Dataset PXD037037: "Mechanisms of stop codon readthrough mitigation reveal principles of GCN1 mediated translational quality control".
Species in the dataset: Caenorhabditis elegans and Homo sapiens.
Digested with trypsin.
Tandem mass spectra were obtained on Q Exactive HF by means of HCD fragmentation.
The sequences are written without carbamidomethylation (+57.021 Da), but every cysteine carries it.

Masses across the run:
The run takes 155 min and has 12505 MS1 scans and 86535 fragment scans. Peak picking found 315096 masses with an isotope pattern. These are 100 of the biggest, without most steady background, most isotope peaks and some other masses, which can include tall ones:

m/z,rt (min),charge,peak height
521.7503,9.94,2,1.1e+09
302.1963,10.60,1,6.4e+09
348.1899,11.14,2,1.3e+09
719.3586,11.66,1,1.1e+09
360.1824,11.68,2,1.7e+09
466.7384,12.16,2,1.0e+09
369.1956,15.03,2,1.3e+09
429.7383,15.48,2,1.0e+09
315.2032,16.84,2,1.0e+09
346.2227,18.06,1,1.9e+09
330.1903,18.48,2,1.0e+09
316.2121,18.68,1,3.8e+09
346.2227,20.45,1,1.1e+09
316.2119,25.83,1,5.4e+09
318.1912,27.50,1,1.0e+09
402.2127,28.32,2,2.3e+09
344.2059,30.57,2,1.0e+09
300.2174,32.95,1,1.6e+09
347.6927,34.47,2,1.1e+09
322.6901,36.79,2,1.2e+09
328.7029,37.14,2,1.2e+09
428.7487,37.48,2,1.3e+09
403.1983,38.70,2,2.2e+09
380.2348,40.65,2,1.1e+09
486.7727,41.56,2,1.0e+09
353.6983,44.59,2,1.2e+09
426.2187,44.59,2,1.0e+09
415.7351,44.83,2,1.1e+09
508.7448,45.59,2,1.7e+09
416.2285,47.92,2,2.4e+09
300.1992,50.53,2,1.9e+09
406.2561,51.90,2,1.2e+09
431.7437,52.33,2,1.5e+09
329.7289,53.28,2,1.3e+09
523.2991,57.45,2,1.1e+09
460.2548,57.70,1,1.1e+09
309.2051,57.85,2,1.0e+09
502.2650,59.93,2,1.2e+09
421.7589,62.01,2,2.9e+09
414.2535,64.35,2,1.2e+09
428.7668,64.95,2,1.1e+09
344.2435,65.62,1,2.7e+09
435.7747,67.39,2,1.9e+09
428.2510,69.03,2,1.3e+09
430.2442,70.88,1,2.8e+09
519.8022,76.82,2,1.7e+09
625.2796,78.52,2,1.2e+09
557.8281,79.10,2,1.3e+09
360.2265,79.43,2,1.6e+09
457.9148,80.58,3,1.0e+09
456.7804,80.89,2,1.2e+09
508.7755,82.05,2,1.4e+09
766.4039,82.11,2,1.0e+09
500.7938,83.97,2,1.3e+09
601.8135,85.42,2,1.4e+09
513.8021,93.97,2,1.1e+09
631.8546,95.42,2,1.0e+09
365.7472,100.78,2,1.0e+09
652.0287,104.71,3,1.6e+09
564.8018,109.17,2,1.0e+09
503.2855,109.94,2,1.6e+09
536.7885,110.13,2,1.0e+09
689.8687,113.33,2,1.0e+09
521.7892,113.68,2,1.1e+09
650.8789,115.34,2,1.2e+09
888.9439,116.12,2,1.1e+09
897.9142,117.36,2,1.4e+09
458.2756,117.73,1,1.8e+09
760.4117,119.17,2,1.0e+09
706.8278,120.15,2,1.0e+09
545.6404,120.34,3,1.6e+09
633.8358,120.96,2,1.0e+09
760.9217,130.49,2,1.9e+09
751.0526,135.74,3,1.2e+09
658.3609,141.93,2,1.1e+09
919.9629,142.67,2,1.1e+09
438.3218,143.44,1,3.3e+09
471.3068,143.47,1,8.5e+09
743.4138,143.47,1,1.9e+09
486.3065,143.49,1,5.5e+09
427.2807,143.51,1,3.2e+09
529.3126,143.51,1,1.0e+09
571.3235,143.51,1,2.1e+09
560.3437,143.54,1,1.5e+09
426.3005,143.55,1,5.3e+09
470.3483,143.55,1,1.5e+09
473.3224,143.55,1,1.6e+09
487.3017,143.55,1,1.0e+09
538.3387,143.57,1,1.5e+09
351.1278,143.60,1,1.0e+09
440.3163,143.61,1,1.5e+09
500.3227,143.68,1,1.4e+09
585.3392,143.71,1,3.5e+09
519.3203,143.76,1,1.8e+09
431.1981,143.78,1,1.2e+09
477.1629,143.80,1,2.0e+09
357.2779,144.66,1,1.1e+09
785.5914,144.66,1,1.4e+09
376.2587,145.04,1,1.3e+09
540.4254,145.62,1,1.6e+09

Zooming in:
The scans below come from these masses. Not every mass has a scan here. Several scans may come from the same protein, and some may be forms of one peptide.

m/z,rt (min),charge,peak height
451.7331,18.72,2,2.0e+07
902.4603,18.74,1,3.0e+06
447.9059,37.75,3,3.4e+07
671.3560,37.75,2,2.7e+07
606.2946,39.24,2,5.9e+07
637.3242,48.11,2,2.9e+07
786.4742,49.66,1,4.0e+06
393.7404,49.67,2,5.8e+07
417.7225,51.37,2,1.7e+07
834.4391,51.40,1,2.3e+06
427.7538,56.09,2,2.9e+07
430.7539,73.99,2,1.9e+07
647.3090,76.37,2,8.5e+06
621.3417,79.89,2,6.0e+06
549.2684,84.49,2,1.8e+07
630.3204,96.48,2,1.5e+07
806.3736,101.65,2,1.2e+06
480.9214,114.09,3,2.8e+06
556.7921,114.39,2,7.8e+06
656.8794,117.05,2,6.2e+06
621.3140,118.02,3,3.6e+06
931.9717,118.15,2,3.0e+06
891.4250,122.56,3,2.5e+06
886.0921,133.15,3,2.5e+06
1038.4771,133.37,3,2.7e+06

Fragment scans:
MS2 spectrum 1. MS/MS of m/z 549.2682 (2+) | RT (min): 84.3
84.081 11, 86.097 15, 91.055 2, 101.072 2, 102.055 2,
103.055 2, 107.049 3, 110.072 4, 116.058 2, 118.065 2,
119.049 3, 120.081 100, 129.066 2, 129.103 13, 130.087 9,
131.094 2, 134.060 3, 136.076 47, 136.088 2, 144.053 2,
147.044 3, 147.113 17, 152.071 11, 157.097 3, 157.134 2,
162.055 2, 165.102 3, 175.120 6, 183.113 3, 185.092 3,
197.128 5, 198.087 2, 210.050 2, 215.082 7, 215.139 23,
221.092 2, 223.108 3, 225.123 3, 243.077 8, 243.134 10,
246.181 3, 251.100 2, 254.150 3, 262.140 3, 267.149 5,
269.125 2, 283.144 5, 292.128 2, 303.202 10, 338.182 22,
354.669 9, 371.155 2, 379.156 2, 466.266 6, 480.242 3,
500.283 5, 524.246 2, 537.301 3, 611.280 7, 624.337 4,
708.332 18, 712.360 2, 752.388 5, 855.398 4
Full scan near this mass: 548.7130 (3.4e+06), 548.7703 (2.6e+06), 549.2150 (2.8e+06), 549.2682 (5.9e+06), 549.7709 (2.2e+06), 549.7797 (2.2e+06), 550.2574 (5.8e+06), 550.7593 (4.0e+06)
Suggested sequence: ELFPSADYR (near certain)
From: ZZ-type domain-containing protein (sqst-1, Q22436)
Labelled peaks:
84.081 11 unknown, 86.097 15 imm(L/I), 91.055 2 unknown, 101.072 2 unknown, 102.055 2 a1,
103.055 2 unknown, 107.049 3 unknown, 110.072 4 unknown, 116.058 2 unknown, 118.065 2 unknown,
119.049 3 unknown, 120.081 100 imm(F), 129.066 2 unknown, 129.103 13 unknown, 130.087 9 unknown,
131.094 2 unknown, 134.060 3 unknown, 136.076 47 imm(Y), 136.088 2 unknown, 144.053 2 unknown,
147.044 3 unknown, 147.113 17 unknown, 152.071 11 unknown, 157.097 3 PS-28 internal, 157.134 2 unknown,
162.055 2 unknown, 165.102 3 unknown, 175.120 6 y1, 183.113 3 unknown, 185.092 3 PS internal,
197.128 5 unknown, 198.087 2 unknown, 210.050 2 unknown, 215.082 7 unknown, 215.139 23 a2,
221.092 2 unknown, 223.108 3 unknown, 225.123 3 b2-18, 243.077 8 unknown, 243.134 10 b2,
246.181 3 unknown, 251.100 2 unknown, 254.150 3 unknown, 262.140 3 unknown, 267.149 5 unknown,
269.125 2 unknown, 283.144 5 unknown, 292.128 2 unknown, 303.202 10 unknown, 338.182 22 y2,
354.669 9 y6^2, 371.155 2 PSAD internal, 379.156 2 unknown, 466.266 6 unknown, 480.242 3 unknown,
500.283 5 unknown, 524.246 2 y4, 537.301 3 unknown, 611.280 7 y5, 624.337 4 unknown,
708.332 18 y6, 712.360 2 unknown, 752.388 5 unknown, 855.398 4 y7

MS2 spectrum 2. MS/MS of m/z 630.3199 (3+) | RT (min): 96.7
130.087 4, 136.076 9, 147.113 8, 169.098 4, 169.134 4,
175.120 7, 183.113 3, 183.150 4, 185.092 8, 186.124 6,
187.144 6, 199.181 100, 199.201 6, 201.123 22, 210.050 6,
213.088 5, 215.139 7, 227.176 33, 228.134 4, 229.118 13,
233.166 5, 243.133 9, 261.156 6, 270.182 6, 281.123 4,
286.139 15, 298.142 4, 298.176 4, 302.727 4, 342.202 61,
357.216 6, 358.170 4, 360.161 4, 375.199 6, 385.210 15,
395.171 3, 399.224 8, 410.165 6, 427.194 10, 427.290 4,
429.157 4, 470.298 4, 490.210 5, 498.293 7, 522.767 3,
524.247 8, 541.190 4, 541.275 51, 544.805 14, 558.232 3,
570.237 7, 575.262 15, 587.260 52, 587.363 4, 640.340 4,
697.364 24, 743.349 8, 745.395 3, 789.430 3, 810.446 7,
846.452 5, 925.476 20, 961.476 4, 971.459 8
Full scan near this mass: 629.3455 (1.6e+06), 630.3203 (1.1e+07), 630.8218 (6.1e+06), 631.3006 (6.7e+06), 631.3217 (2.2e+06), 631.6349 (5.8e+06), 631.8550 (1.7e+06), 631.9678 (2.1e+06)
Suggested sequence: none found

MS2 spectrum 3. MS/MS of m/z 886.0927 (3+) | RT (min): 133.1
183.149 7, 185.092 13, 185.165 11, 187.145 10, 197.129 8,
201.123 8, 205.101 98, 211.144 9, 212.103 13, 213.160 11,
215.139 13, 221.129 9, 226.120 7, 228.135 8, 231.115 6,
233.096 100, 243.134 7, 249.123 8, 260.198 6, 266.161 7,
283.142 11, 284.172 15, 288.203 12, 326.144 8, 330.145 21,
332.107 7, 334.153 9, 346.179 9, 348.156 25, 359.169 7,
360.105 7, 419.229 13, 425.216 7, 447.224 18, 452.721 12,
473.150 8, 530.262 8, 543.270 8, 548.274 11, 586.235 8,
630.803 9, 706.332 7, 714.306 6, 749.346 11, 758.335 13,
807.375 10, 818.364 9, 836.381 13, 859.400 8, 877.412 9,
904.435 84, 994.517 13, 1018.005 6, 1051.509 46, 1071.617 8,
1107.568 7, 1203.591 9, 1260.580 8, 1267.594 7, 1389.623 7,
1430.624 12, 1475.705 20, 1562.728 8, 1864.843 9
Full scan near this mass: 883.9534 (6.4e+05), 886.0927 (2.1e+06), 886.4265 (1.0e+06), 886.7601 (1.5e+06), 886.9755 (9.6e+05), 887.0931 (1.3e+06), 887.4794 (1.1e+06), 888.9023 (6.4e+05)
Suggested sequence: TMIPSYVTSNSPNNVFPTYMQHK (near certain)
From: ZZ-type domain-containing protein (sqst-1, Q22436)
Labelled peaks:
183.149 7 IP-28 internal, 185.092 13 PS internal, 185.165 11 unknown, 187.145 10 unknown, 197.129 8 unknown,
201.123 8 VT internal, 205.101 98 a2, 211.144 9 IP internal, 212.103 13 PN internal, 213.160 11 unknown,
215.139 13 unknown, 221.129 9 unknown, 226.120 7 unknown, 228.135 8 unknown, 231.115 6 unknown,
233.096 100 b2, 243.134 7 unknown, 249.123 8 unknown, 260.198 6 unknown, 266.161 7 y2-18,
283.142 11 unknown, 284.172 15 y2, 288.203 12 unknown, 326.144 8 PNN internal, 330.145 21 PSY-18 internal,
332.107 7 unknown, 334.153 9 unknown, 346.179 9 b3, 348.156 25 PSY internal, 359.169 7 unknown,
360.105 7 unknown, 419.229 13 unknown, 425.216 7 b4-18, 447.224 18 PSYV internal, 452.721 12 y7^2,
473.150 8 unknown, 530.262 8 b5, 543.270 8 y4, 548.274 11 PSYVT internal, 586.235 8 unknown,
630.803 9 unknown, 706.332 7 y5, 714.306 6 unknown, 749.346 11 unknown, 758.335 13 unknown,
807.375 10 y6, 818.364 9 unknown, 836.381 13 unknown, 859.400 8 unknown, 877.412 9 unknown,
904.435 84 y7, 994.517 13 unknown, 1018.005 6 unknown, 1051.509 46 y8, 1071.617 8 unknown,
1107.568 7 unknown, 1203.591 9 y21-18^2, 1260.580 8 b12-18, 1267.594 7 unknown, 1389.623 7 unknown,
1430.624 12 unknown, 1475.705 20 y12, 1562.728 8 y13, 1864.843 9 y16

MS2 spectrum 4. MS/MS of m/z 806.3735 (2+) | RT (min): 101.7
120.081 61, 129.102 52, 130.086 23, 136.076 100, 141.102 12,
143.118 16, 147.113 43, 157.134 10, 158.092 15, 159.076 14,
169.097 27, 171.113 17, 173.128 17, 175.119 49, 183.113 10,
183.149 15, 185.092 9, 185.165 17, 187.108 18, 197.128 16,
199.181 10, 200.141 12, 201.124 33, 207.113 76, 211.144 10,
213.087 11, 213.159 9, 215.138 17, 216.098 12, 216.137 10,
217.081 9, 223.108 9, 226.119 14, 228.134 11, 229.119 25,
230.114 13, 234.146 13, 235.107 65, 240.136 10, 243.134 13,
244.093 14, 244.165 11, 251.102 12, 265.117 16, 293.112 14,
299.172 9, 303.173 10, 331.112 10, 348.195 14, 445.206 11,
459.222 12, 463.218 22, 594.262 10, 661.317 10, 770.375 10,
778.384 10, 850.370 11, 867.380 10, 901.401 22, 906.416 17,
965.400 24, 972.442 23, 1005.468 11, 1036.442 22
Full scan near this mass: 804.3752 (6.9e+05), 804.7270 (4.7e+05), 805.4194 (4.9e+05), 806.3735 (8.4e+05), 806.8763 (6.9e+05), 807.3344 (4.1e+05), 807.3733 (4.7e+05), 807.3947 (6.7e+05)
Suggested sequence: SFLDLADGAQANM[Oxidation]DK (near certain)
From: ZZ-type domain-containing protein (sqst-1, Q22436)
Labelled peaks:
120.081 61 imm(F), 129.102 52 y1-18, 130.086 23 y1-17, 136.076 100 unknown, 141.102 12 unknown,
143.118 16 unknown, 147.113 43 y1, 157.134 10 unknown, 158.092 15 unknown, 159.076 14 unknown,
169.097 27 unknown, 171.113 17 unknown, 173.128 17 unknown, 175.119 49 unknown, 183.113 10 unknown,
183.149 15 unknown, 185.092 9 unknown, 185.165 17 unknown, 187.108 18 unknown, 197.128 16 unknown,
199.181 10 unknown, 200.141 12 unknown, 201.124 33 unknown, 207.113 76 a2, 211.144 10 unknown,
213.087 11 unknown, 213.159 9 unknown, 215.138 17 unknown, 216.098 12 unknown, 216.137 10 unknown,
217.081 9 unknown, 223.108 9 unknown, 226.119 14 unknown, 228.134 11 unknown, 229.119 25 unknown,
230.114 13 unknown, 234.146 13 unknown, 235.107 65 b2, 240.136 10 unknown, 243.134 13 unknown,
244.093 14 ADG internal, 244.165 11 unknown, 251.102 12 unknown, 265.117 16 unknown, 293.112 14 unknown,
299.172 9 unknown, 303.173 10 unknown, 331.112 10 unknown, 348.195 14 b3, 445.206 11 b4-18,
459.222 12 y4-64, 463.218 22 b4, 594.262 10 y5, 661.317 10 unknown, 770.375 10 unknown,
778.384 10 unknown, 850.370 11 y8, 867.380 10 unknown, 901.401 22 y9-64, 906.416 17 unknown,
965.400 24 y9, 972.442 23 y10-64, 1005.468 11 unknown, 1036.442 22 y10

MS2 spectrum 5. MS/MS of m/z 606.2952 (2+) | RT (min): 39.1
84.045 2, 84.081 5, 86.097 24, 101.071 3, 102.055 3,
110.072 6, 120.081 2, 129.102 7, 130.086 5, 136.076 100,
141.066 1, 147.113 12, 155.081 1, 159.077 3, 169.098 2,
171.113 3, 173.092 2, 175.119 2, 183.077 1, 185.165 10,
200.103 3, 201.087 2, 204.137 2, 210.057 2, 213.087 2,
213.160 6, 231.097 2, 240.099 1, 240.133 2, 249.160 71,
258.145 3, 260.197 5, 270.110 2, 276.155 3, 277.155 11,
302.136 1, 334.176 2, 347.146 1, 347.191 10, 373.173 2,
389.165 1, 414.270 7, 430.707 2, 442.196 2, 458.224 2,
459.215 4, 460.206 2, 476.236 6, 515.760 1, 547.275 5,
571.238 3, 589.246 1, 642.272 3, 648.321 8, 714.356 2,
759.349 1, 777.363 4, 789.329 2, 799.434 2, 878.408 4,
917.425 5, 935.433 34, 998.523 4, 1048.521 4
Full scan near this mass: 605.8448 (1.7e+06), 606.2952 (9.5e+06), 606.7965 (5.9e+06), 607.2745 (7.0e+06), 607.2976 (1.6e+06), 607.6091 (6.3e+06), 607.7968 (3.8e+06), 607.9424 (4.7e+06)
Suggested sequence: YLGTETAEAEK (near certain)
From: ZZ-type domain-containing protein (sqst-1, Q22436)
Labelled peaks:
84.045 2 imm(E-18), 84.081 5 imm(K-17), 86.097 24 imm(L/I), 101.071 3 unknown, 102.055 3 imm(E),
110.072 6 unknown, 120.081 2 unknown, 129.102 7 y1-18, 130.086 5 y1-17, 136.076 100 imm(Y),
141.066 1 GT-18 internal, 147.113 12 y1, 155.081 1 TA-18 internal, 159.077 3 GT internal, 169.098 2 unknown,
171.113 3 LG internal, 173.092 2 TA internal, 175.119 2 unknown, 183.077 1 AE-18 internal, 185.165 10 unknown,
200.103 3 unknown, 201.087 2 AE internal, 204.137 2 unknown, 210.057 2 unknown, 213.087 2 TE-18 internal,
213.160 6 unknown, 231.097 2 TE internal, 240.099 1 unknown, 240.133 2 unknown, 249.160 71 a2,
258.145 3 y2-18, 260.197 5 unknown, 270.110 2 unknown, 276.155 3 y2, 277.155 11 b2,
302.136 1 ETA internal, 334.176 2 b3, 347.146 1 unknown, 347.191 10 y3, 373.173 2 TAEA internal,
389.165 1 GTET internal, 414.270 7 unknown, 430.707 2 y8-18^2, 442.196 2 unknown, 458.224 2 y4-18,
459.215 4 unknown, 460.206 2 unknown, 476.236 6 y4, 515.760 1 y10-18^2, 547.275 5 y5,
571.238 3 unknown, 589.246 1 unknown, 642.272 3 unknown, 648.321 8 y6, 714.356 2 unknown,
759.349 1 y7-18, 777.363 4 y7, 789.329 2 unknown, 799.434 2 unknown, 878.408 4 y8,
917.425 5 y9-18, 935.433 34 y9, 998.523 4 unknown, 1048.521 4 y10

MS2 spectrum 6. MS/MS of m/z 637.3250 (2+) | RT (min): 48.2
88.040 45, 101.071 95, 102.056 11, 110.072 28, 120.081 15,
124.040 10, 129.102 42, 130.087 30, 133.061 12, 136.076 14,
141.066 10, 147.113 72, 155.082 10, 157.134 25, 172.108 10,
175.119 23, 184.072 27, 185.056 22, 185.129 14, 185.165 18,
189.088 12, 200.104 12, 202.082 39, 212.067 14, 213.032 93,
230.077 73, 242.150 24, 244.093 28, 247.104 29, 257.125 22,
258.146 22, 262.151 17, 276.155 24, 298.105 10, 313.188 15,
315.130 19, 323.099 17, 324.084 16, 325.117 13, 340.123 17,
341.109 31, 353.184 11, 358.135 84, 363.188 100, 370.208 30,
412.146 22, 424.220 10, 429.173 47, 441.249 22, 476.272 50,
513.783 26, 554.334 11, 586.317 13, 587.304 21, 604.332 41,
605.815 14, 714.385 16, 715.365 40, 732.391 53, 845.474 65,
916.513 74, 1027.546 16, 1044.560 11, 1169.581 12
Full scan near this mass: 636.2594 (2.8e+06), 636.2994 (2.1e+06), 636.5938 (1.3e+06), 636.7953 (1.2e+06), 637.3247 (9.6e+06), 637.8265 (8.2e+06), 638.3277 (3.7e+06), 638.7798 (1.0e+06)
Suggested sequence: NDQALQQISEK (near certain)
From: ZZ-type domain-containing protein (sqst-1, Q22436)
Labelled peaks:
88.040 45 imm(D), 101.071 95 imm(Q), 102.056 11 imm(E), 110.072 28 unknown, 120.081 15 unknown,
124.040 10 unknown, 129.102 42 y1-18, 130.087 30 y1-17, 133.061 12 unknown, 136.076 14 unknown,
141.066 10 unknown, 147.113 72 y1, 155.082 10 unknown, 157.134 25 AL-28 internal, 172.108 10 QA-28 internal,
175.119 23 unknown, 184.072 27 unknown, 185.056 22 unknown, 185.129 14 AL internal, 185.165 18 unknown,
189.088 12 unknown, 200.104 12 QA internal, 202.082 39 a2, 212.067 14 b2-18, 213.032 93 unknown,
230.077 73 b2, 242.150 24 LQ internal, 244.093 28 DQ internal, 247.104 29 unknown, 257.125 22 QQ internal,
258.146 22 y2-18, 262.151 17 unknown, 276.155 24 y2, 298.105 10 unknown, 313.188 15 QAL internal,
315.130 19 DQA internal, 323.099 17 unknown, 324.084 16 unknown, 325.117 13 unknown, 340.123 17 b3-18,
341.109 31 b3-17, 353.184 11 unknown, 358.135 84 b3, 363.188 100 y3, 370.208 30 LQQ internal,
412.146 22 b4-17, 424.220 10 unknown, 429.173 47 b4, 441.249 22 QALQ internal, 476.272 50 y4,
513.783 26 y9-18^2, 554.334 11 unknown, 586.317 13 y5-18, 587.304 21 y5-17, 604.332 41 y5,
605.815 14 unknown, 714.385 16 y6-18, 715.365 40 y6-17, 732.391 53 y6, 845.474 65 y7,
916.513 74 y8, 1027.546 16 y9-17, 1044.560 11 y9, 1169.581 12 unknown

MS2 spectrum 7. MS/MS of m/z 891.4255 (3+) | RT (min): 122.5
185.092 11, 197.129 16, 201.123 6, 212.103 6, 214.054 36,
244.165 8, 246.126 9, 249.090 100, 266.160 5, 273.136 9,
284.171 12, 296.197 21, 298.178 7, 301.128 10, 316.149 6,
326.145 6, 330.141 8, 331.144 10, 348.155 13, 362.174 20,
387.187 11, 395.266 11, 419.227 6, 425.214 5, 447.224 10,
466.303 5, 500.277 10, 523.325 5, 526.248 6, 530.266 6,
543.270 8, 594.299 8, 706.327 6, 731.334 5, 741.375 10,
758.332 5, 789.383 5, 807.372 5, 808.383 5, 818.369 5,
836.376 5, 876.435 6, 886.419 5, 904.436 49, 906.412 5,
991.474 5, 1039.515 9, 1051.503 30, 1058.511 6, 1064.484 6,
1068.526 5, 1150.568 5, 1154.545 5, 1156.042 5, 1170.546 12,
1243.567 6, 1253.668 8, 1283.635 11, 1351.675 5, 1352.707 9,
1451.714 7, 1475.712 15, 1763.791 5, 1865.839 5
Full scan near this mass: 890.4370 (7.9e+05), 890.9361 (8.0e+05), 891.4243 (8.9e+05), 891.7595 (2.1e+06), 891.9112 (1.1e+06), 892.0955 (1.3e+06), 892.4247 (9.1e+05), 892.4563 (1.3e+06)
Relative to scan 3, this peptide measures about 16.00 Da heavier. Shared peaks include that scan's y2, y4, y5, y6, y7, y8 and y12. Moved by the same mass: scan 3's b2 to 249.090, b3 to 362.174.
Suggested sequence: TM[Oxidation]IPSYVTSNSPNNVFPTYMQHK (near certain)
From: ZZ-type domain-containing protein (sqst-1, Q22436)
Labelled peaks:
185.092 11 b2-64, 197.129 16 unknown, 201.123 6 VT internal, 212.103 6 PN internal, 214.054 36 unknown,
244.165 8 unknown, 246.126 9 unknown, 249.090 100 b2, 266.160 5 y2-18, 273.136 9 unknown,
284.171 12 y2, 296.197 21 unknown, 298.178 7 b3-64, 301.128 10 unknown, 316.149 6 unknown,
326.145 6 PNN internal, 330.141 8 unknown, 331.144 10 unknown, 348.155 13 PSY internal, 362.174 20 b3,
387.187 11 unknown, 395.266 11 unknown, 419.227 6 unknown, 425.214 5 PNNV internal, 447.224 10 PSYV internal,
466.303 5 unknown, 500.277 10 unknown, 523.325 5 unknown, 526.248 6 y8^2, 530.266 6 unknown,
543.270 8 y4, 594.299 8 unknown, 706.327 6 y5, 731.334 5 unknown, 741.375 10 unknown,
758.332 5 PTYMQH internal, 789.383 5 y6-18, 807.372 5 y6, 808.383 5 b7, 818.369 5 unknown,
836.376 5 unknown, 876.435 6 unknown, 886.419 5 y7-18, 904.436 49 y7, 906.412 5 unknown,
991.474 5 unknown, 1039.515 9 unknown, 1051.503 30 y8, 1058.511 6 unknown, 1064.484 6 unknown,
1068.526 5 unknown, 1150.568 5 y9, 1154.545 5 unknown, 1156.042 5 y20^2, 1170.546 12 unknown,
1243.567 6 unknown, 1253.668 8 unknown, 1283.635 11 unknown, 1351.675 5 unknown, 1352.707 9 unknown,
1451.714 7 unknown, 1475.712 15 y12, 1763.791 5 y15, 1865.839 5 b17

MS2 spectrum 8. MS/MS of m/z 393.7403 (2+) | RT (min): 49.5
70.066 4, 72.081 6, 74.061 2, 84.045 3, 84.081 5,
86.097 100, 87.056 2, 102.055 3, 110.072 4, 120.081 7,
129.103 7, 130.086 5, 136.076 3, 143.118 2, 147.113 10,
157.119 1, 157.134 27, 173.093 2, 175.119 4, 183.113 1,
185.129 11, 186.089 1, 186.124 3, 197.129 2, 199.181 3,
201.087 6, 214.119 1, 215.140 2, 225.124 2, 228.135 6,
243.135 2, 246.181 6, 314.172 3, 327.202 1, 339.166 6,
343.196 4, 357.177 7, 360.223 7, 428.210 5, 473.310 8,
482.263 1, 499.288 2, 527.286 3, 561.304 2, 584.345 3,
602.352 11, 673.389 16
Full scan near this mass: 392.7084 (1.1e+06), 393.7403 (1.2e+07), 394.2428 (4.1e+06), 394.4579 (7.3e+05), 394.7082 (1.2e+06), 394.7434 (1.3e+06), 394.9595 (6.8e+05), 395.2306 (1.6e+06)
Suggested sequence: LAELNVK (near certain)
From: ZZ-type domain-containing protein (sqst-1, Q22436)
Labelled peaks:
70.066 4 unknown, 72.081 6 imm(V), 74.061 2 unknown, 84.045 3 imm(E-18), 84.081 5 imm(K-17),
86.097 100 imm(L/I), 87.056 2 imm(N), 102.055 3 imm(E), 110.072 4 unknown, 120.081 7 unknown,
129.103 7 y1-18, 130.086 5 y1-17, 136.076 3 unknown, 143.118 2 unknown, 147.113 10 y1,
157.119 1 unknown, 157.134 27 a2, 173.093 2 AE-28 internal, 175.119 4 unknown, 183.113 1 unknown,
185.129 11 b2, 186.089 1 unknown, 186.124 3 NV-28 internal, 197.129 2 unknown, 199.181 3 unknown,
201.087 6 AE internal, 214.119 1 NV internal, 215.140 2 EL-28 internal, 225.124 2 EL-18 internal, 228.135 6 LN internal,
243.135 2 EL internal, 246.181 6 y2, 314.172 3 b3, 327.202 1 LNV internal, 339.166 6 ELN-18 internal,
343.196 4 y3-17, 357.177 7 ELN internal, 360.223 7 y3, 428.210 5 unknown, 473.310 8 y4,
482.263 1 unknown, 499.288 2 unknown, 527.286 3 unknown, 561.304 2 unknown, 584.345 3 y5-18,
602.352 11 y5, 673.389 16 y6

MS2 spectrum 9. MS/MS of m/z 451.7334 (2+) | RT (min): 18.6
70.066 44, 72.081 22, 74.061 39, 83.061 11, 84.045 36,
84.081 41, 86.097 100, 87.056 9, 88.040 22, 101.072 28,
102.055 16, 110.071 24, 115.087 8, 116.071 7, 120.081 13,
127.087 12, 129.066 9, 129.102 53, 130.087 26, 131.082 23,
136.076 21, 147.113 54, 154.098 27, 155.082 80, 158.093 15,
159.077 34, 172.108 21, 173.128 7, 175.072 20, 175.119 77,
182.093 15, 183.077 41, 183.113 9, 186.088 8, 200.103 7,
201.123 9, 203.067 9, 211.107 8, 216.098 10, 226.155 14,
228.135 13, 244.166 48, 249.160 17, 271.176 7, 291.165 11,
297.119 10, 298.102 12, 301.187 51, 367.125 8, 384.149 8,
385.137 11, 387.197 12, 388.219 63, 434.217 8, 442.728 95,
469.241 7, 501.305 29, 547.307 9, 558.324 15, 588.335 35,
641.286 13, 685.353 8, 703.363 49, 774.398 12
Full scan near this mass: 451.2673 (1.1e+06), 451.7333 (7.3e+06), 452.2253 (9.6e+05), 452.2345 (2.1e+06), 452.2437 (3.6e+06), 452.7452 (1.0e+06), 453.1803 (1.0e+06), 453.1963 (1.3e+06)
Suggested sequence: QADSLSGPK (near certain)
From: ZZ-type domain-containing protein (sqst-1, Q22436)
Labelled peaks:
70.066 44 imm(P), 72.081 22 unknown, 74.061 39 unknown, 83.061 11 unknown, 84.045 36 imm(Q-17),
84.081 41 imm(K-17), 86.097 100 imm(L/I), 87.056 9 unknown, 88.040 22 imm(D), 101.072 28 a1,
102.055 16 unknown, 110.071 24 unknown, 115.087 8 unknown, 116.071 7 unknown, 120.081 13 unknown,
127.087 12 GP-28 internal, 129.066 9 unknown, 129.102 53 y1-18, 130.087 26 y1-17, 131.082 23 unknown,
136.076 21 unknown, 147.113 54 y1, 154.098 27 unknown, 155.082 80 GP internal, 158.093 15 unknown,
159.077 34 unknown, 172.108 21 a2, 173.128 7 SL-28 internal, 175.072 20 DS-28 internal, 175.119 77 unknown,
182.093 15 b2-18, 183.077 41 b2-17, 183.113 9 SL-18 internal, 186.088 8 unknown, 200.103 7 b2,
201.123 9 SL internal, 203.067 9 DS internal, 211.107 8 unknown, 216.098 10 unknown, 226.155 14 y2-18,
228.135 13 unknown, 244.166 48 y2, 249.160 17 unknown, 271.176 7 unknown, 291.165 11 unknown,
297.119 10 b3-18, 298.102 12 b3-17, 301.187 51 y3, 367.125 8 unknown, 384.149 8 b4-18,
385.137 11 b4-17, 387.197 12 unknown, 388.219 63 y4, 434.217 8 unknown, 442.728 95 p-18^2,
469.241 7 unknown, 501.305 29 y5, 547.307 9 unknown, 558.324 15 unknown, 588.335 35 y6,
641.286 13 b7-18, 685.353 8 y7-18, 703.363 49 y7, 774.398 12 y8

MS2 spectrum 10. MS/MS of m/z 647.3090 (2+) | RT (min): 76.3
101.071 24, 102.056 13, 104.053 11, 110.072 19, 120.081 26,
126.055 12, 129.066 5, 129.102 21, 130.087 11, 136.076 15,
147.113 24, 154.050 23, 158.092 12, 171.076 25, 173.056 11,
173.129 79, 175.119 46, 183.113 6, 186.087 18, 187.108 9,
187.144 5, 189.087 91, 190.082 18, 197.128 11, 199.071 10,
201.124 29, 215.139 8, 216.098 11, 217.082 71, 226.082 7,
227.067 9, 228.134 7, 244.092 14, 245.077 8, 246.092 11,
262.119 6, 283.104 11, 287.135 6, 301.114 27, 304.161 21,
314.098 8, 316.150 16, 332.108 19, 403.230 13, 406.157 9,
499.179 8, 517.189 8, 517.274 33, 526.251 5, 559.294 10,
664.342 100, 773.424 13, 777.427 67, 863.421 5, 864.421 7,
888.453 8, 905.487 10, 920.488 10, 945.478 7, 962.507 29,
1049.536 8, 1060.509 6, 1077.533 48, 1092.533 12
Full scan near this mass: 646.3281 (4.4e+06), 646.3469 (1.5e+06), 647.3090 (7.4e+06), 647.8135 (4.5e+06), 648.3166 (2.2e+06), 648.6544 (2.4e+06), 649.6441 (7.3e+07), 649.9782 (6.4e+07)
Suggested sequence: SEDGQIFNVER (near certain)
From: Skp1-related protein (skr-20, G5EE98)
Labelled peaks:
101.071 24 imm(Q), 102.056 13 imm(E), 104.053 11 unknown, 110.072 19 unknown, 120.081 26 imm(F),
126.055 12 unknown, 129.066 5 unknown, 129.102 21 unknown, 130.087 11 unknown, 136.076 15 unknown,
147.113 24 unknown, 154.050 23 unknown, 158.092 12 y1-17, 171.076 25 unknown, 173.056 11 DG internal,
173.129 79 unknown, 175.119 46 y1, 183.113 6 unknown, 186.087 18 GQ internal, 187.108 9 unknown,
187.144 5 unknown, 189.087 91 a2, 190.082 18 unknown, 197.128 11 unknown, 199.071 10 b2-18,
201.124 29 unknown, 215.139 8 unknown, 216.098 11 unknown, 217.082 71 b2, 226.082 7 unknown,
227.067 9 ED-18 internal, 228.134 7 unknown, 244.092 14 unknown, 245.077 8 ED internal, 246.092 11 unknown,
262.119 6 FN internal, 283.104 11 unknown, 287.135 6 y2-17, 301.114 27 DGQ internal, 304.161 21 y2,
314.098 8 b3-18, 316.150 16 unknown, 332.108 19 b3, 403.230 13 y3, 406.157 9 unknown,
499.179 8 b5-18, 517.189 8 b5, 517.274 33 y4, 526.251 5 unknown, 559.294 10 unknown,
664.342 100 y5, 773.424 13 unknown, 777.427 67 y6, 863.421 5 unknown, 864.421 7 unknown,
888.453 8 y7-17, 905.487 10 y7, 920.488 10 unknown, 945.478 7 y8-17, 962.507 29 y8,
1049.536 8 unknown, 1060.509 6 y9-17, 1077.533 48 y9, 1092.533 12 unknown

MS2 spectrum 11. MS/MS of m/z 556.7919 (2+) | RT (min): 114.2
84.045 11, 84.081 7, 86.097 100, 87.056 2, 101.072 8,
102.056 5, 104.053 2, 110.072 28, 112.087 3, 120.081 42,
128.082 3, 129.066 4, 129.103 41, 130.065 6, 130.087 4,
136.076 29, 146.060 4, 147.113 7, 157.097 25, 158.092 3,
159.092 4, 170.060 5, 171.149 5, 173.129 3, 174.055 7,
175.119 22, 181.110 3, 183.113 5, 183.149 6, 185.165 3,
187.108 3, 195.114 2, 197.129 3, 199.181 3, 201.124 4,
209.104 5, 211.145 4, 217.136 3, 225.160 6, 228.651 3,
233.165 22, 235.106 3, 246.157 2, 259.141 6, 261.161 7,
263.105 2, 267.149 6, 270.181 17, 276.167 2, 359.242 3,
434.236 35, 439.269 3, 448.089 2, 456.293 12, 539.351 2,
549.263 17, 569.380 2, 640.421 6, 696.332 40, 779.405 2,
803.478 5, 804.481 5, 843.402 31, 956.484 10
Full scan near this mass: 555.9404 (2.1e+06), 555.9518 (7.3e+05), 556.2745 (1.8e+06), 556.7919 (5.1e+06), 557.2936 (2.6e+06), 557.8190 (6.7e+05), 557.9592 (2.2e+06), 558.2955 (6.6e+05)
Suggested sequence: GVLFFDGTTR (near certain)
From: CUB-like domain-containing protein (C29F3.7, O17616)
Labelled peaks:
84.045 11 unknown, 84.081 7 unknown, 86.097 100 imm(L/I), 87.056 2 unknown, 101.072 8 unknown,
102.056 5 unknown, 104.053 2 unknown, 110.072 28 unknown, 112.087 3 imm(R-17), 120.081 42 imm(F),
128.082 3 unknown, 129.066 4 unknown, 129.103 41 a2, 130.065 6 unknown, 130.087 4 unknown,
136.076 29 unknown, 146.060 4 unknown, 147.113 7 unknown, 157.097 25 b2, 158.092 3 y1-17,
159.092 4 unknown, 170.060 5 unknown, 171.149 5 unknown, 173.129 3 unknown, 174.055 7 unknown,
175.119 22 y1, 181.110 3 unknown, 183.113 5 unknown, 183.149 6 unknown, 185.165 3 unknown,
187.108 3 unknown, 195.114 2 unknown, 197.129 3 unknown, 199.181 3 unknown, 201.124 4 unknown,
209.104 5 unknown, 211.145 4 unknown, 217.136 3 unknown, 225.160 6 unknown, 228.651 3 unknown,
233.165 22 LF-28 internal, 235.106 3 FD-28 internal, 246.157 2 unknown, 259.141 6 y2-17, 261.161 7 LF internal,
263.105 2 FD internal, 267.149 6 unknown, 270.181 17 b3, 276.167 2 y2, 359.242 3 unknown,
434.236 35 y4, 439.269 3 unknown, 448.089 2 unknown, 456.293 12 unknown, 539.351 2 unknown,
549.263 17 y5, 569.380 2 unknown, 640.421 6 unknown, 696.332 40 y6, 779.405 2 unknown,
803.478 5 unknown, 804.481 5 unknown, 843.402 31 y7, 956.484 10 y8

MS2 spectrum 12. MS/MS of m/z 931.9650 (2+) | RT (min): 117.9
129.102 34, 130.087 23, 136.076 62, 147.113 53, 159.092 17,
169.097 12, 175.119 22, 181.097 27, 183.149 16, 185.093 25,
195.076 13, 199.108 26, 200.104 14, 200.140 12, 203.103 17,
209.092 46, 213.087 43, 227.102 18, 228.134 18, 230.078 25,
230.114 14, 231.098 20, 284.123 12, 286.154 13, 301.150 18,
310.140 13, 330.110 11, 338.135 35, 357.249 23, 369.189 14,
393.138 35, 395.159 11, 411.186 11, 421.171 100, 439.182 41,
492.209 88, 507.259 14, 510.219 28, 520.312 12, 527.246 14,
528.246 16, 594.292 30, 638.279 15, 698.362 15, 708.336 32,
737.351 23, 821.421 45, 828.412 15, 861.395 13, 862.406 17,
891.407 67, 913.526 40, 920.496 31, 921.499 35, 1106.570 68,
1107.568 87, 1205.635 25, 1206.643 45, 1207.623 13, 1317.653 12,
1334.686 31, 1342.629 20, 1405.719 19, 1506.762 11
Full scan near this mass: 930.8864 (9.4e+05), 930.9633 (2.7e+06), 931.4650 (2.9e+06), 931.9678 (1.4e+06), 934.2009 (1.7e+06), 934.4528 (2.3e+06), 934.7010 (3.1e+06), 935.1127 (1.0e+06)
Suggested sequence: NDYWINTHNAIYPLK with an M+1 precursor (long shot)
From: Dipeptidyl Peptidase Four (IV) family (dpf-3, H2KZK7), if the peptide is right
Labelled peaks:
129.102 34 y1-18, 130.087 23 y1-17, 136.076 62 imm(Y), 147.113 53 y1, 159.092 17 imm(W),
169.097 12 unknown, 175.119 22 unknown, 181.097 27 unknown, 183.149 16 unknown, 185.093 25 unknown,
195.076 13 unknown, 199.108 26 unknown, 200.104 14 unknown, 200.140 12 unknown, 203.103 17 unknown,
209.092 46 unknown, 213.087 43 unknown, 227.102 18 unknown, 228.134 18 unknown, 230.078 25 b2,
230.114 14 unknown, 231.098 20 unknown, 284.123 12 unknown, 286.154 13 unknown, 301.150 18 unknown,
310.140 13 unknown, 330.110 11 unknown, 338.135 35 unknown, 357.249 23 y3, 369.189 14 unknown,
393.138 35 b3, 395.159 11 unknown, 411.186 11 unknown, 421.171 100 unknown, 439.182 41 unknown,
492.209 88 unknown, 507.259 14 unknown, 510.219 28 unknown, 520.312 12 y4, 527.246 14 unknown,
528.246 16 unknown, 594.292 30 unknown, 638.279 15 unknown, 698.362 15 unknown, 708.336 32 unknown,
737.351 23 unknown, 821.421 45 unknown, 828.412 15 unknown, 861.395 13 unknown, 862.406 17 unknown,
891.407 67 unknown, 913.526 40 unknown, 920.496 31 unknown, 921.499 35 unknown, 1106.570 68 unknown,
1107.568 87 unknown, 1205.635 25 unknown, 1206.643 45 unknown, 1207.623 13 unknown, 1317.653 12 unknown,
1334.686 31 unknown, 1342.629 20 b11, 1405.719 19 unknown, 1506.762 11 unknown

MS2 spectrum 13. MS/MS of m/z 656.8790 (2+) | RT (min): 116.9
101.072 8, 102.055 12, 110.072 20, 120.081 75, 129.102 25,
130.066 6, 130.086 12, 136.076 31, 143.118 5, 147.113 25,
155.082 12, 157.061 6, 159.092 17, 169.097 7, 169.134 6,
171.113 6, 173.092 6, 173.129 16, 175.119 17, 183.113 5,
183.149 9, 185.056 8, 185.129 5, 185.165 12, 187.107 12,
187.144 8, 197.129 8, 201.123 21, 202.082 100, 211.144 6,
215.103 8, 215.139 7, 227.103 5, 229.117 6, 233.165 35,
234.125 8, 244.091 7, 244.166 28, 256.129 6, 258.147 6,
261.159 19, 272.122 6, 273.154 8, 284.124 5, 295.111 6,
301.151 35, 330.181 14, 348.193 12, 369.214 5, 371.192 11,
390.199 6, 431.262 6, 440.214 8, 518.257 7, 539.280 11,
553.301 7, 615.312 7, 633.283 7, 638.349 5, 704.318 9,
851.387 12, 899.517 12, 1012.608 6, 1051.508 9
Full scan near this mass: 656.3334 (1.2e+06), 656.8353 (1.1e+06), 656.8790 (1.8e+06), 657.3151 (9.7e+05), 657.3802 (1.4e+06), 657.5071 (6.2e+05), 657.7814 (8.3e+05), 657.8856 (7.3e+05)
Suggested sequence: SNVIGDVVVSVPK (very likely)
From: Major facilitator superfamily (MFS) profile domain-containing protein (CELE_F11A5.9, O17785)
Labelled peaks:
101.072 8 unknown, 102.055 12 unknown, 110.072 20 unknown, 120.081 75 unknown, 129.102 25 y1-18,
130.066 6 unknown, 130.086 12 y1-17, 136.076 31 unknown, 143.118 5 unknown, 147.113 25 y1,
155.082 12 unknown, 157.061 6 unknown, 159.092 17 unknown, 169.097 7 unknown, 169.134 6 unknown,
171.113 6 unknown, 173.092 6 unknown, 173.129 16 unknown, 175.119 17 unknown, 183.113 5 unknown,
183.149 9 unknown, 185.056 8 b2-17, 185.129 5 unknown, 185.165 12 unknown, 187.107 12 unknown,
187.144 8 unknown, 197.129 8 unknown, 201.123 21 unknown, 202.082 100 b2, 211.144 6 unknown,
215.103 8 unknown, 215.139 7 unknown, 227.103 5 unknown, 229.117 6 unknown, 233.165 35 unknown,
234.125 8 unknown, 244.091 7 unknown, 244.166 28 y2, 256.129 6 unknown, 258.147 6 unknown,
261.159 19 unknown, 272.122 6 GDV internal, 273.154 8 a3, 284.124 5 b3-17, 295.111 6 unknown,
301.151 35 b3, 330.181 14 unknown, 348.193 12 unknown, 369.214 5 unknown, 371.192 11 GDVV internal,
390.199 6 unknown, 431.262 6 unknown, 440.214 8 unknown, 518.257 7 unknown, 539.280 11 unknown,
553.301 7 unknown, 615.312 7 unknown, 633.283 7 unknown, 638.349 5 unknown, 704.318 9 unknown,
851.387 12 unknown, 899.517 12 y9, 1012.608 6 y10, 1051.508 9 unknown

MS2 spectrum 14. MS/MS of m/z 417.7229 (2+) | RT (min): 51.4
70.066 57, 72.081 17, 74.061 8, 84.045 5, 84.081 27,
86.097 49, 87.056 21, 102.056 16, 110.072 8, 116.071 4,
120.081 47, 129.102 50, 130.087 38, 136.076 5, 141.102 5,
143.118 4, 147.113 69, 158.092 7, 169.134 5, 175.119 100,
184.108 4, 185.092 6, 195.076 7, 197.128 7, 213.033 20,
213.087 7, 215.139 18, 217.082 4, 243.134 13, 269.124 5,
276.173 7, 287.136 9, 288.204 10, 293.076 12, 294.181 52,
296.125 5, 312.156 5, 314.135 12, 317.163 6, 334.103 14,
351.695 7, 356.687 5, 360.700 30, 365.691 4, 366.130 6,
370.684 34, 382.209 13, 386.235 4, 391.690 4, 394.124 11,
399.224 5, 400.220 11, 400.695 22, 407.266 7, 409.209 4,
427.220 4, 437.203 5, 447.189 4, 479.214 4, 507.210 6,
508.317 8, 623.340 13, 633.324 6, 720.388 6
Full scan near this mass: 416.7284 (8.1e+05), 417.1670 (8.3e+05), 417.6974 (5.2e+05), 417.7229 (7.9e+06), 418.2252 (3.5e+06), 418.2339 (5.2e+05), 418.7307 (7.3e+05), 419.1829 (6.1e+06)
Suggested sequence: NPDTIFK (near certain)
From: CUB-like domain-containing protein (C29F3.7, O17616)
Labelled peaks:
70.066 57 imm(P), 72.081 17 unknown, 74.061 8 imm(T), 84.045 5 unknown, 84.081 27 imm(K-17),
86.097 49 imm(L/I), 87.056 21 a1, 102.056 16 unknown, 110.072 8 unknown, 116.071 4 unknown,
120.081 47 imm(F), 129.102 50 y1-18, 130.087 38 y1-17, 136.076 5 unknown, 141.102 5 unknown,
143.118 4 unknown, 147.113 69 y1, 158.092 7 unknown, 169.134 5 unknown, 175.119 100 unknown,
184.108 4 a2, 185.092 6 PD-28 internal, 195.076 7 b2-17, 197.128 7 TI-18 internal, 213.033 20 unknown,
213.087 7 PD internal, 215.139 18 TI internal, 217.082 4 DT internal, 243.134 13 unknown, 269.124 5 unknown,
276.173 7 y2-18, 287.136 9 unknown, 288.204 10 unknown, 293.076 12 unknown, 294.181 52 y2,
296.125 5 PDT-18 internal, 312.156 5 unknown, 314.135 12 PDT internal, 317.163 6 unknown, 334.103 14 unknown,
351.695 7 y6-18^2, 356.687 5 unknown, 360.700 30 y6^2, 365.691 4 unknown, 366.130 6 unknown,
370.684 34 unknown, 382.209 13 unknown, 386.235 4 unknown, 391.690 4 unknown, 394.124 11 unknown,
399.224 5 unknown, 400.220 11 unknown, 400.695 22 unknown, 407.266 7 y3, 409.209 4 p-17^2,
427.220 4 PDTI internal, 437.203 5 unknown, 447.189 4 unknown, 479.214 4 unknown, 507.210 6 unknown,
508.317 8 y4, 623.340 13 y5, 633.324 6 unknown, 720.388 6 y6

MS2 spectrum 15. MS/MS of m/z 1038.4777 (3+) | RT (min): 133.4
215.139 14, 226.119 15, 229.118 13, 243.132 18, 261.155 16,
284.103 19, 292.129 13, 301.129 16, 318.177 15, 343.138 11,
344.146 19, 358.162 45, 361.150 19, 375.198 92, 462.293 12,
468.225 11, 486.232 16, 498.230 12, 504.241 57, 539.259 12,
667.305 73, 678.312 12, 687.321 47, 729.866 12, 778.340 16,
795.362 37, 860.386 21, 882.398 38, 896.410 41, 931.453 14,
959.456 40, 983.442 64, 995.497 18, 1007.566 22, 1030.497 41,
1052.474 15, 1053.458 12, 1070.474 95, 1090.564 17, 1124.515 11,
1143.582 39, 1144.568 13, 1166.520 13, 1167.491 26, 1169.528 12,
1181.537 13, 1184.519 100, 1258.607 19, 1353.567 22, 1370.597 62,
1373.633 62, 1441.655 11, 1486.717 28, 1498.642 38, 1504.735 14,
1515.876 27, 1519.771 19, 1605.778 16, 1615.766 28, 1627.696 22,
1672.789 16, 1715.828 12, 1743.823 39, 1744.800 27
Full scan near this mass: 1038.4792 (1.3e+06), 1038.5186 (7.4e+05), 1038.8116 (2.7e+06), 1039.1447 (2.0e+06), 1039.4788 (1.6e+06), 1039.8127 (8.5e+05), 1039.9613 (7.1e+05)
Suggested sequence: unassigned

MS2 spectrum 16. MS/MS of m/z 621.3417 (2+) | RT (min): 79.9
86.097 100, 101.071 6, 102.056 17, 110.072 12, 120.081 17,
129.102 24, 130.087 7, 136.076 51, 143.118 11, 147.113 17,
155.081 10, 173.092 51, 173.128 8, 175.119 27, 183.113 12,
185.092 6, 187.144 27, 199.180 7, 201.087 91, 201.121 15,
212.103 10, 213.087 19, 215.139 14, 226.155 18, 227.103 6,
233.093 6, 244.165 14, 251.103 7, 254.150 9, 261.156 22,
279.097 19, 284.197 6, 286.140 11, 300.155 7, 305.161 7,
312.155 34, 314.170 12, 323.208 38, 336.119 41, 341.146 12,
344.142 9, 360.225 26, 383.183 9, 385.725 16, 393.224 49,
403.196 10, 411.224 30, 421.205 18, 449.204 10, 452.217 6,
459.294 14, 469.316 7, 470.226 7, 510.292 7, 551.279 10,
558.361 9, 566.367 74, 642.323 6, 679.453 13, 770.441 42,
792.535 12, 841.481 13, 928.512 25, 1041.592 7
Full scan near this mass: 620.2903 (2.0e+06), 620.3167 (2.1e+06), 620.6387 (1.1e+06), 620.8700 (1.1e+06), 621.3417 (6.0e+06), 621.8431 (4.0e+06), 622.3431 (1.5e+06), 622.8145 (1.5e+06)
Suggested sequence: AEISAPDVVVNK (near certain)
From: Secreted protein (CELE_W09D6.4, Q9XUJ5)
Labelled peaks:
86.097 100 imm(L/I), 101.071 6 unknown, 102.056 17 imm(E), 110.072 12 unknown, 120.081 17 unknown,
129.102 24 y1-18, 130.087 7 y1-17, 136.076 51 unknown, 143.118 11 unknown, 147.113 17 y1,
155.081 10 unknown, 173.092 51 a2, 173.128 8 unknown, 175.119 27 unknown, 183.113 12 unknown,
185.092 6 unknown, 187.144 27 unknown, 199.180 7 unknown, 201.087 91 b2, 201.121 15 unknown,
212.103 10 unknown, 213.087 19 unknown, 215.139 14 unknown, 226.155 18 unknown, 227.103 6 unknown,
233.093 6 unknown, 244.165 14 unknown, 251.103 7 unknown, 254.150 9 unknown, 261.156 22 y2,
279.097 19 unknown, 284.197 6 unknown, 286.140 11 unknown, 300.155 7 unknown, 305.161 7 unknown,
312.155 34 PDV internal, 314.170 12 b3, 323.208 38 unknown, 336.119 41 unknown, 341.146 12 unknown,
344.142 9 unknown, 360.225 26 y3, 383.183 9 unknown, 385.725 16 y7^2, 393.224 49 unknown,
403.196 10 unknown, 411.224 30 PDVV internal, 421.205 18 unknown, 449.204 10 unknown, 452.217 6 unknown,
459.294 14 y4, 469.316 7 unknown, 470.226 7 unknown, 510.292 7 PDVVV internal, 551.279 10 b6-18,
558.361 9 y5, 566.367 74 unknown, 642.323 6 unknown, 679.453 13 unknown, 770.441 42 y7,
792.535 12 unknown, 841.481 13 y8, 928.512 25 y9, 1041.592 7 y10
Probable co-eluting peptide: YDGIILPPKPK (2+, m/z 620.87): 244.165 y2; 279.097 b2; 336.119 b3; 449.204 b4; 469.316 y4; 566.367 y5; 679.453 y6; 792.535 y7

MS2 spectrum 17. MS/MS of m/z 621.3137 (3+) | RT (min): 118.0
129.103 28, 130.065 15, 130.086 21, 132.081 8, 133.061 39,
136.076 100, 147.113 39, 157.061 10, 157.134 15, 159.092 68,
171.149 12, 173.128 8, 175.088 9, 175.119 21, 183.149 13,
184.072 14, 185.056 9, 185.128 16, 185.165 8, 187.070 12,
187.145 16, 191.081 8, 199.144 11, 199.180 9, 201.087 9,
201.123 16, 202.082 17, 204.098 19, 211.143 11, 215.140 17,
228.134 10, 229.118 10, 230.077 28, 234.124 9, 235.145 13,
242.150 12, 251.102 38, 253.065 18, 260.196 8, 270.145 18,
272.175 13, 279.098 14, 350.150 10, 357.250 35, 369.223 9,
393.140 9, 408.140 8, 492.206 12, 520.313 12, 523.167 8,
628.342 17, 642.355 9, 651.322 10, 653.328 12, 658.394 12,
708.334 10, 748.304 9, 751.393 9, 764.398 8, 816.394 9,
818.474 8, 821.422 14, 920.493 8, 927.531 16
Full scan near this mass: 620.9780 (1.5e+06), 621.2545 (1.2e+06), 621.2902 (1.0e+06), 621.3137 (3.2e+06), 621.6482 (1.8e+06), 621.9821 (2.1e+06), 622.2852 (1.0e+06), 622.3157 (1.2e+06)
Suggested sequence: NDYWINTHNAIYPLK (near certain)
From: Dipeptidyl Peptidase Four (IV) family (dpf-3, H2KZK7)
Labelled peaks:
129.103 28 y1-18, 130.065 15 unknown, 130.086 21 y1-17, 132.081 8 unknown, 133.061 39 unknown,
136.076 100 imm(Y), 147.113 39 y1, 157.061 10 unknown, 157.134 15 unknown, 159.092 68 imm(W),
171.149 12 unknown, 173.128 8 unknown, 175.088 9 unknown, 175.119 21 unknown, 183.149 13 unknown,
184.072 14 unknown, 185.056 9 unknown, 185.128 16 unknown, 185.165 8 unknown, 187.070 12 unknown,
187.145 16 unknown, 191.081 8 unknown, 199.144 11 unknown, 199.180 9 unknown, 201.087 9 unknown,
201.123 16 unknown, 202.082 17 a2, 204.098 19 unknown, 211.143 11 unknown, 215.140 17 unknown,
228.134 10 unknown, 229.118 10 unknown, 230.077 28 b2, 234.124 9 unknown, 235.145 13 unknown,
242.150 12 unknown, 251.102 38 unknown, 253.065 18 unknown, 260.196 8 y2, 270.145 18 unknown,
272.175 13 unknown, 279.098 14 unknown, 350.150 10 unknown, 357.250 35 y3, 369.223 9 unknown,
393.140 9 b3, 408.140 8 unknown, 492.206 12 unknown, 520.313 12 y4, 523.167 8 unknown,
628.342 17 unknown, 642.355 9 y11^2, 651.322 10 unknown, 653.328 12 unknown, 658.394 12 unknown,
708.334 10 unknown, 748.304 9 unknown, 751.393 9 unknown, 764.398 8 unknown, 816.394 9 unknown,
818.474 8 y7, 821.422 14 unknown, 920.493 8 unknown, 927.531 16 unknown

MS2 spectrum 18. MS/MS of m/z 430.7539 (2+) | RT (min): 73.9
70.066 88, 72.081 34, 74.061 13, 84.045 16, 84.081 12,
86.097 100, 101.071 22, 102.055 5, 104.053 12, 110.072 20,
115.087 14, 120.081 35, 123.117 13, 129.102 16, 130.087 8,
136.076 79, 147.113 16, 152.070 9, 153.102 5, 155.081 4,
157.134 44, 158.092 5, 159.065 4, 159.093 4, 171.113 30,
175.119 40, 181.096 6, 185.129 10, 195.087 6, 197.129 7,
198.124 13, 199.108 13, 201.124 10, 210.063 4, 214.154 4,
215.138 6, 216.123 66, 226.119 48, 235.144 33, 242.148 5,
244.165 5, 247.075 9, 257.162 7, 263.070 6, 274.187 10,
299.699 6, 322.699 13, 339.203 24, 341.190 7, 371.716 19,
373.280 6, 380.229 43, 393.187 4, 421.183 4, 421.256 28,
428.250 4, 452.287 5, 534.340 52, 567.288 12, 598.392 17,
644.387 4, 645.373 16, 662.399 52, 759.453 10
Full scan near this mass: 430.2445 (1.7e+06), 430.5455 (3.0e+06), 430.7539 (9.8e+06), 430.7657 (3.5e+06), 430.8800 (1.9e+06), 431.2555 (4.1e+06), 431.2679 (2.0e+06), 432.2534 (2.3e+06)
Suggested sequence: TPQLFVR (near certain)
From: ZZ-type domain-containing protein (sqst-1, Q22436)
Labelled peaks:
70.066 88 imm(P), 72.081 34 imm(V), 74.061 13 a1, 84.045 16 imm(Q-17), 84.081 12 unknown,
86.097 100 imm(L/I), 101.071 22 imm(Q), 102.055 5 unknown, 104.053 12 unknown, 110.072 20 unknown,
115.087 14 unknown, 120.081 35 imm(F), 123.117 13 unknown, 129.102 16 unknown, 130.087 8 unknown,
136.076 79 unknown, 147.113 16 unknown, 152.070 9 unknown, 153.102 5 unknown, 155.081 4 unknown,
157.134 44 unknown, 158.092 5 y1-17, 159.065 4 unknown, 159.093 4 unknown, 171.113 30 a2,
175.119 40 y1, 181.096 6 b2-18, 185.129 10 unknown, 195.087 6 unknown, 197.129 7 unknown,
198.124 13 PQ-28 internal, 199.108 13 b2, 201.124 10 unknown, 210.063 4 unknown, 214.154 4 QL-28 internal,
215.138 6 unknown, 216.123 66 unknown, 226.119 48 PQ internal, 235.144 33 unknown, 242.148 5 QL internal,
244.165 5 unknown, 247.075 9 unknown, 257.162 7 y2-17, 263.070 6 unknown, 274.187 10 y2,
299.699 6 unknown, 322.699 13 unknown, 339.203 24 PQL internal, 341.190 7 unknown, 371.716 19 y6-17^2,
373.280 6 unknown, 380.229 43 y6^2, 393.187 4 unknown, 421.183 4 unknown, 421.256 28 y3,
428.250 4 unknown, 452.287 5 unknown, 534.340 52 y4, 567.288 12 unknown, 598.392 17 unknown,
644.387 4 unknown, 645.373 16 y5-17, 662.399 52 y5, 759.453 10 y6

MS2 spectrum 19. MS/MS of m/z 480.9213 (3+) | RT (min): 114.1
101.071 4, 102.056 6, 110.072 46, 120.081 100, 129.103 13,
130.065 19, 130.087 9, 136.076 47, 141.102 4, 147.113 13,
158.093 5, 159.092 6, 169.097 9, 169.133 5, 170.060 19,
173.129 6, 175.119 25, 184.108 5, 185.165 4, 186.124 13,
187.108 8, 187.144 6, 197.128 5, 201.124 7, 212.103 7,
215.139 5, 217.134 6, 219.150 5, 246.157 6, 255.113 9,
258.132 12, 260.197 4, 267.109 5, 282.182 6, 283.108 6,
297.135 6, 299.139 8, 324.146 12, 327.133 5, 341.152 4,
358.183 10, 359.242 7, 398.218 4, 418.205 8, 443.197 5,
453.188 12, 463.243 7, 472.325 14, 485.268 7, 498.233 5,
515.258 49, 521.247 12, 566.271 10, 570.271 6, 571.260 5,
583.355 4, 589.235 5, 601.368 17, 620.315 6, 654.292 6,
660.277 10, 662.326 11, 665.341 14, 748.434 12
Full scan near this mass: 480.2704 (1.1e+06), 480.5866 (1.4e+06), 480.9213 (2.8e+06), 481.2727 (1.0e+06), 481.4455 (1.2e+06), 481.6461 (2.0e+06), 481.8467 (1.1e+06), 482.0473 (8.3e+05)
Suggested sequence: WHELVIFPNER with an M+1 precursor (near certain)
From: Dipeptidyl Peptidase Four (IV) family (dpf-3, H2KZK7)
Labelled peaks:
101.071 4 unknown, 102.056 6 imm(E), 110.072 46 imm(H), 120.081 100 imm(F), 129.103 13 unknown,
130.065 19 unknown, 130.087 9 unknown, 136.076 47 unknown, 141.102 4 unknown, 147.113 13 unknown,
158.093 5 y1-17, 159.092 6 imm(W), 169.097 9 unknown, 169.133 5 unknown, 170.060 19 unknown,
173.129 6 unknown, 175.119 25 y1, 184.108 5 PN-28 internal, 185.165 4 unknown, 186.124 13 unknown,
187.108 8 unknown, 187.144 6 unknown, 197.128 5 unknown, 201.124 7 unknown, 212.103 7 PN internal,
215.139 5 unknown, 217.134 6 unknown, 219.150 5 unknown, 246.157 6 unknown, 255.113 9 unknown,
258.132 12 y4^2, 260.197 4 unknown, 267.109 5 HE internal, 282.182 6 unknown, 283.108 6 unknown,
297.135 6 unknown, 299.139 8 unknown, 324.146 12 b2, 327.133 5 unknown, 341.152 4 unknown,
358.183 10 unknown, 359.242 7 unknown, 398.218 4 unknown, 418.205 8 y3, 443.197 5 unknown,
453.188 12 b3, 463.243 7 unknown, 472.325 14 unknown, 485.268 7 unknown, 498.233 5 y4-17,
515.258 49 y4, 521.247 12 unknown, 566.271 10 b4, 570.271 6 unknown, 571.260 5 unknown,
583.355 4 unknown, 589.235 5 unknown, 601.368 17 unknown, 620.315 6 unknown, 654.292 6 unknown,
660.277 10 unknown, 662.326 11 y5, 665.341 14 b5, 748.434 12 unknown

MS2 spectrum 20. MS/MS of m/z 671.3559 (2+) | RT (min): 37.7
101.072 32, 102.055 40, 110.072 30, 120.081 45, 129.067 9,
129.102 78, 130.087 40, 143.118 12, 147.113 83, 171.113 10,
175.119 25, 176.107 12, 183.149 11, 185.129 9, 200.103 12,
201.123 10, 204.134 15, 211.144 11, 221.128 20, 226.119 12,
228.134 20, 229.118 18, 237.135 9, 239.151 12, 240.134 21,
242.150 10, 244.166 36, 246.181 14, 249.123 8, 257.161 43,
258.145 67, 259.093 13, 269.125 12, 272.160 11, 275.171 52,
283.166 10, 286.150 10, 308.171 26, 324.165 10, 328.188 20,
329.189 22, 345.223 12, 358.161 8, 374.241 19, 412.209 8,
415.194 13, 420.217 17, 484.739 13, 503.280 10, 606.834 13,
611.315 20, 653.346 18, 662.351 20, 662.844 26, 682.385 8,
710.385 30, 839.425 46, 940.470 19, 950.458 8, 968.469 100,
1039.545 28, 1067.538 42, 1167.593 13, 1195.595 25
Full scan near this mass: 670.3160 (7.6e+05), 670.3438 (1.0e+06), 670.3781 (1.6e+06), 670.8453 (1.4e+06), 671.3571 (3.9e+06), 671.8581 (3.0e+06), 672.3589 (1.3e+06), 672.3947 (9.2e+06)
Suggested sequence: EREPVVEEVQK (near certain)
From: ZZ-type domain-containing protein (sqst-1, Q22436)
Labelled peaks:
101.072 32 imm(Q), 102.055 40 a1, 110.072 30 unknown, 120.081 45 unknown, 129.067 9 unknown,
129.102 78 y1-18, 130.087 40 y1-17, 143.118 12 unknown, 147.113 83 y1, 171.113 10 unknown,
175.119 25 unknown, 176.107 12 unknown, 183.149 11 unknown, 185.129 9 unknown, 200.103 12 unknown,
201.123 10 VE-28 internal, 204.134 15 unknown, 211.144 11 unknown, 221.128 20 unknown, 226.119 12 unknown,
228.134 20 VQ internal, 229.118 18 VE internal, 237.135 9 unknown, 239.151 12 unknown, 240.134 21 unknown,
242.150 10 unknown, 244.166 36 unknown, 246.181 14 unknown, 249.123 8 unknown, 257.161 43 y2-18,
258.145 67 y2-17, 259.093 13 EE internal, 269.125 12 b2-17, 272.160 11 unknown, 275.171 52 y2,
283.166 10 unknown, 286.150 10 b2, 308.171 26 unknown, 324.165 10 unknown, 328.188 20 VVE internal,
329.189 22 unknown, 345.223 12 unknown, 358.161 8 VEE internal, 374.241 19 y3, 412.209 8 unknown,
415.194 13 b3, 420.217 17 b7^2, 484.739 13 b8^2, 503.280 10 y4, 606.834 13 y10^2,
611.315 20 b5, 653.346 18 PVVEEV internal, 662.351 20 p-18^2, 662.844 26 p-17^2, 682.385 8 a6,
710.385 30 b6, 839.425 46 b7, 940.470 19 a8, 950.458 8 b8-18, 968.469 100 b8,
1039.545 28 a9, 1067.538 42 b9, 1167.593 13 unknown, 1195.595 25 b10

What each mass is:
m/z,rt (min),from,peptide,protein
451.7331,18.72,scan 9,QADSLSGPK,sqst-1
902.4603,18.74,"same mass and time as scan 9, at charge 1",QADSLSGPK,sqst-1
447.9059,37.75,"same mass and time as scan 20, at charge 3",EREPVVEEVQK,sqst-1
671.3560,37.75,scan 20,EREPVVEEVQK,sqst-1
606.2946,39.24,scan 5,YLGTETAEAEK,sqst-1
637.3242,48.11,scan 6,NDQALQQISEK,sqst-1
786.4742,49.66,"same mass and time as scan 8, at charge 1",LAELNVK,sqst-1
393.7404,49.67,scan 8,LAELNVK,sqst-1
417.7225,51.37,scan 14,NPDTIFK,C29F3.7
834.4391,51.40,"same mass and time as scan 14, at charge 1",NPDTIFK,C29F3.7
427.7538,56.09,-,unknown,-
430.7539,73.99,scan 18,TPQLFVR,sqst-1
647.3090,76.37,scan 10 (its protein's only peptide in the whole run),SEDGQIFNVER,skr-20 (rests on one peptide)
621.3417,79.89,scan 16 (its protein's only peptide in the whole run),AEISAPDVVVNK,Secreted protein (Q9XUJ5) (rests on one peptide)
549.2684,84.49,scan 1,ELFPSADYR,sqst-1
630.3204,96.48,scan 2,unknown,-
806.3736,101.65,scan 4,SFLDLADGAQANM[Oxidation]DK,sqst-1
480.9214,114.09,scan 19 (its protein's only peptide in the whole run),WHELVIFPNER with an M+1 precursor,dpf-3 (rests on one peptide)
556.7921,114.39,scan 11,GVLFFDGTTR,C29F3.7
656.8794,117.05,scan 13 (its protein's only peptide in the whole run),SNVIGDVVVSVPK,Major facilitator superfamily (MFS) profile domain-containing protein (O17785) (rests on one peptide)
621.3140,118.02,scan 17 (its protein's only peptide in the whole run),NDYWINTHNAIYPLK,dpf-3 (rests on one peptide)
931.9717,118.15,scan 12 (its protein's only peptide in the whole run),NDYWINTHNAIYPLK with an M+1 precursor (only a guess),"dpf-3, if the peptide is right (rests on one peptide)"
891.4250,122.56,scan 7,TM[Oxidation]IPSYVTSNSPNNVFPTYMQHK,sqst-1
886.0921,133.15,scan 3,TMIPSYVTSNSPNNVFPTYMQHK,sqst-1
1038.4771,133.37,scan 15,unknown,-

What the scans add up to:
- Scans 1, 3, 4, 5, 6, 7, 8, 9, 18 and 20: 9 peptides of ZZ-type domain-containing protein (sqst-1, Q22436). These scans cover residues 32-42, 45-53, 84-90, 163-173, 230-252, 352-366, 396-406, 414-422 and 473-479 of its 693 residues.
- Scans 11 and 14: 2 peptides of CUB-like domain-containing protein (C29F3.7, O17616). These scans cover residues 195-204 and 394-400 of its 491 residues.
- Scans 17 and 19: 2 peptides of Dipeptidyl Peptidase Four (IV) family (dpf-3, H2KZK7). These scans cover residues 481-495 and 882-892 of its 931 residues. Scan 12 may belong here too.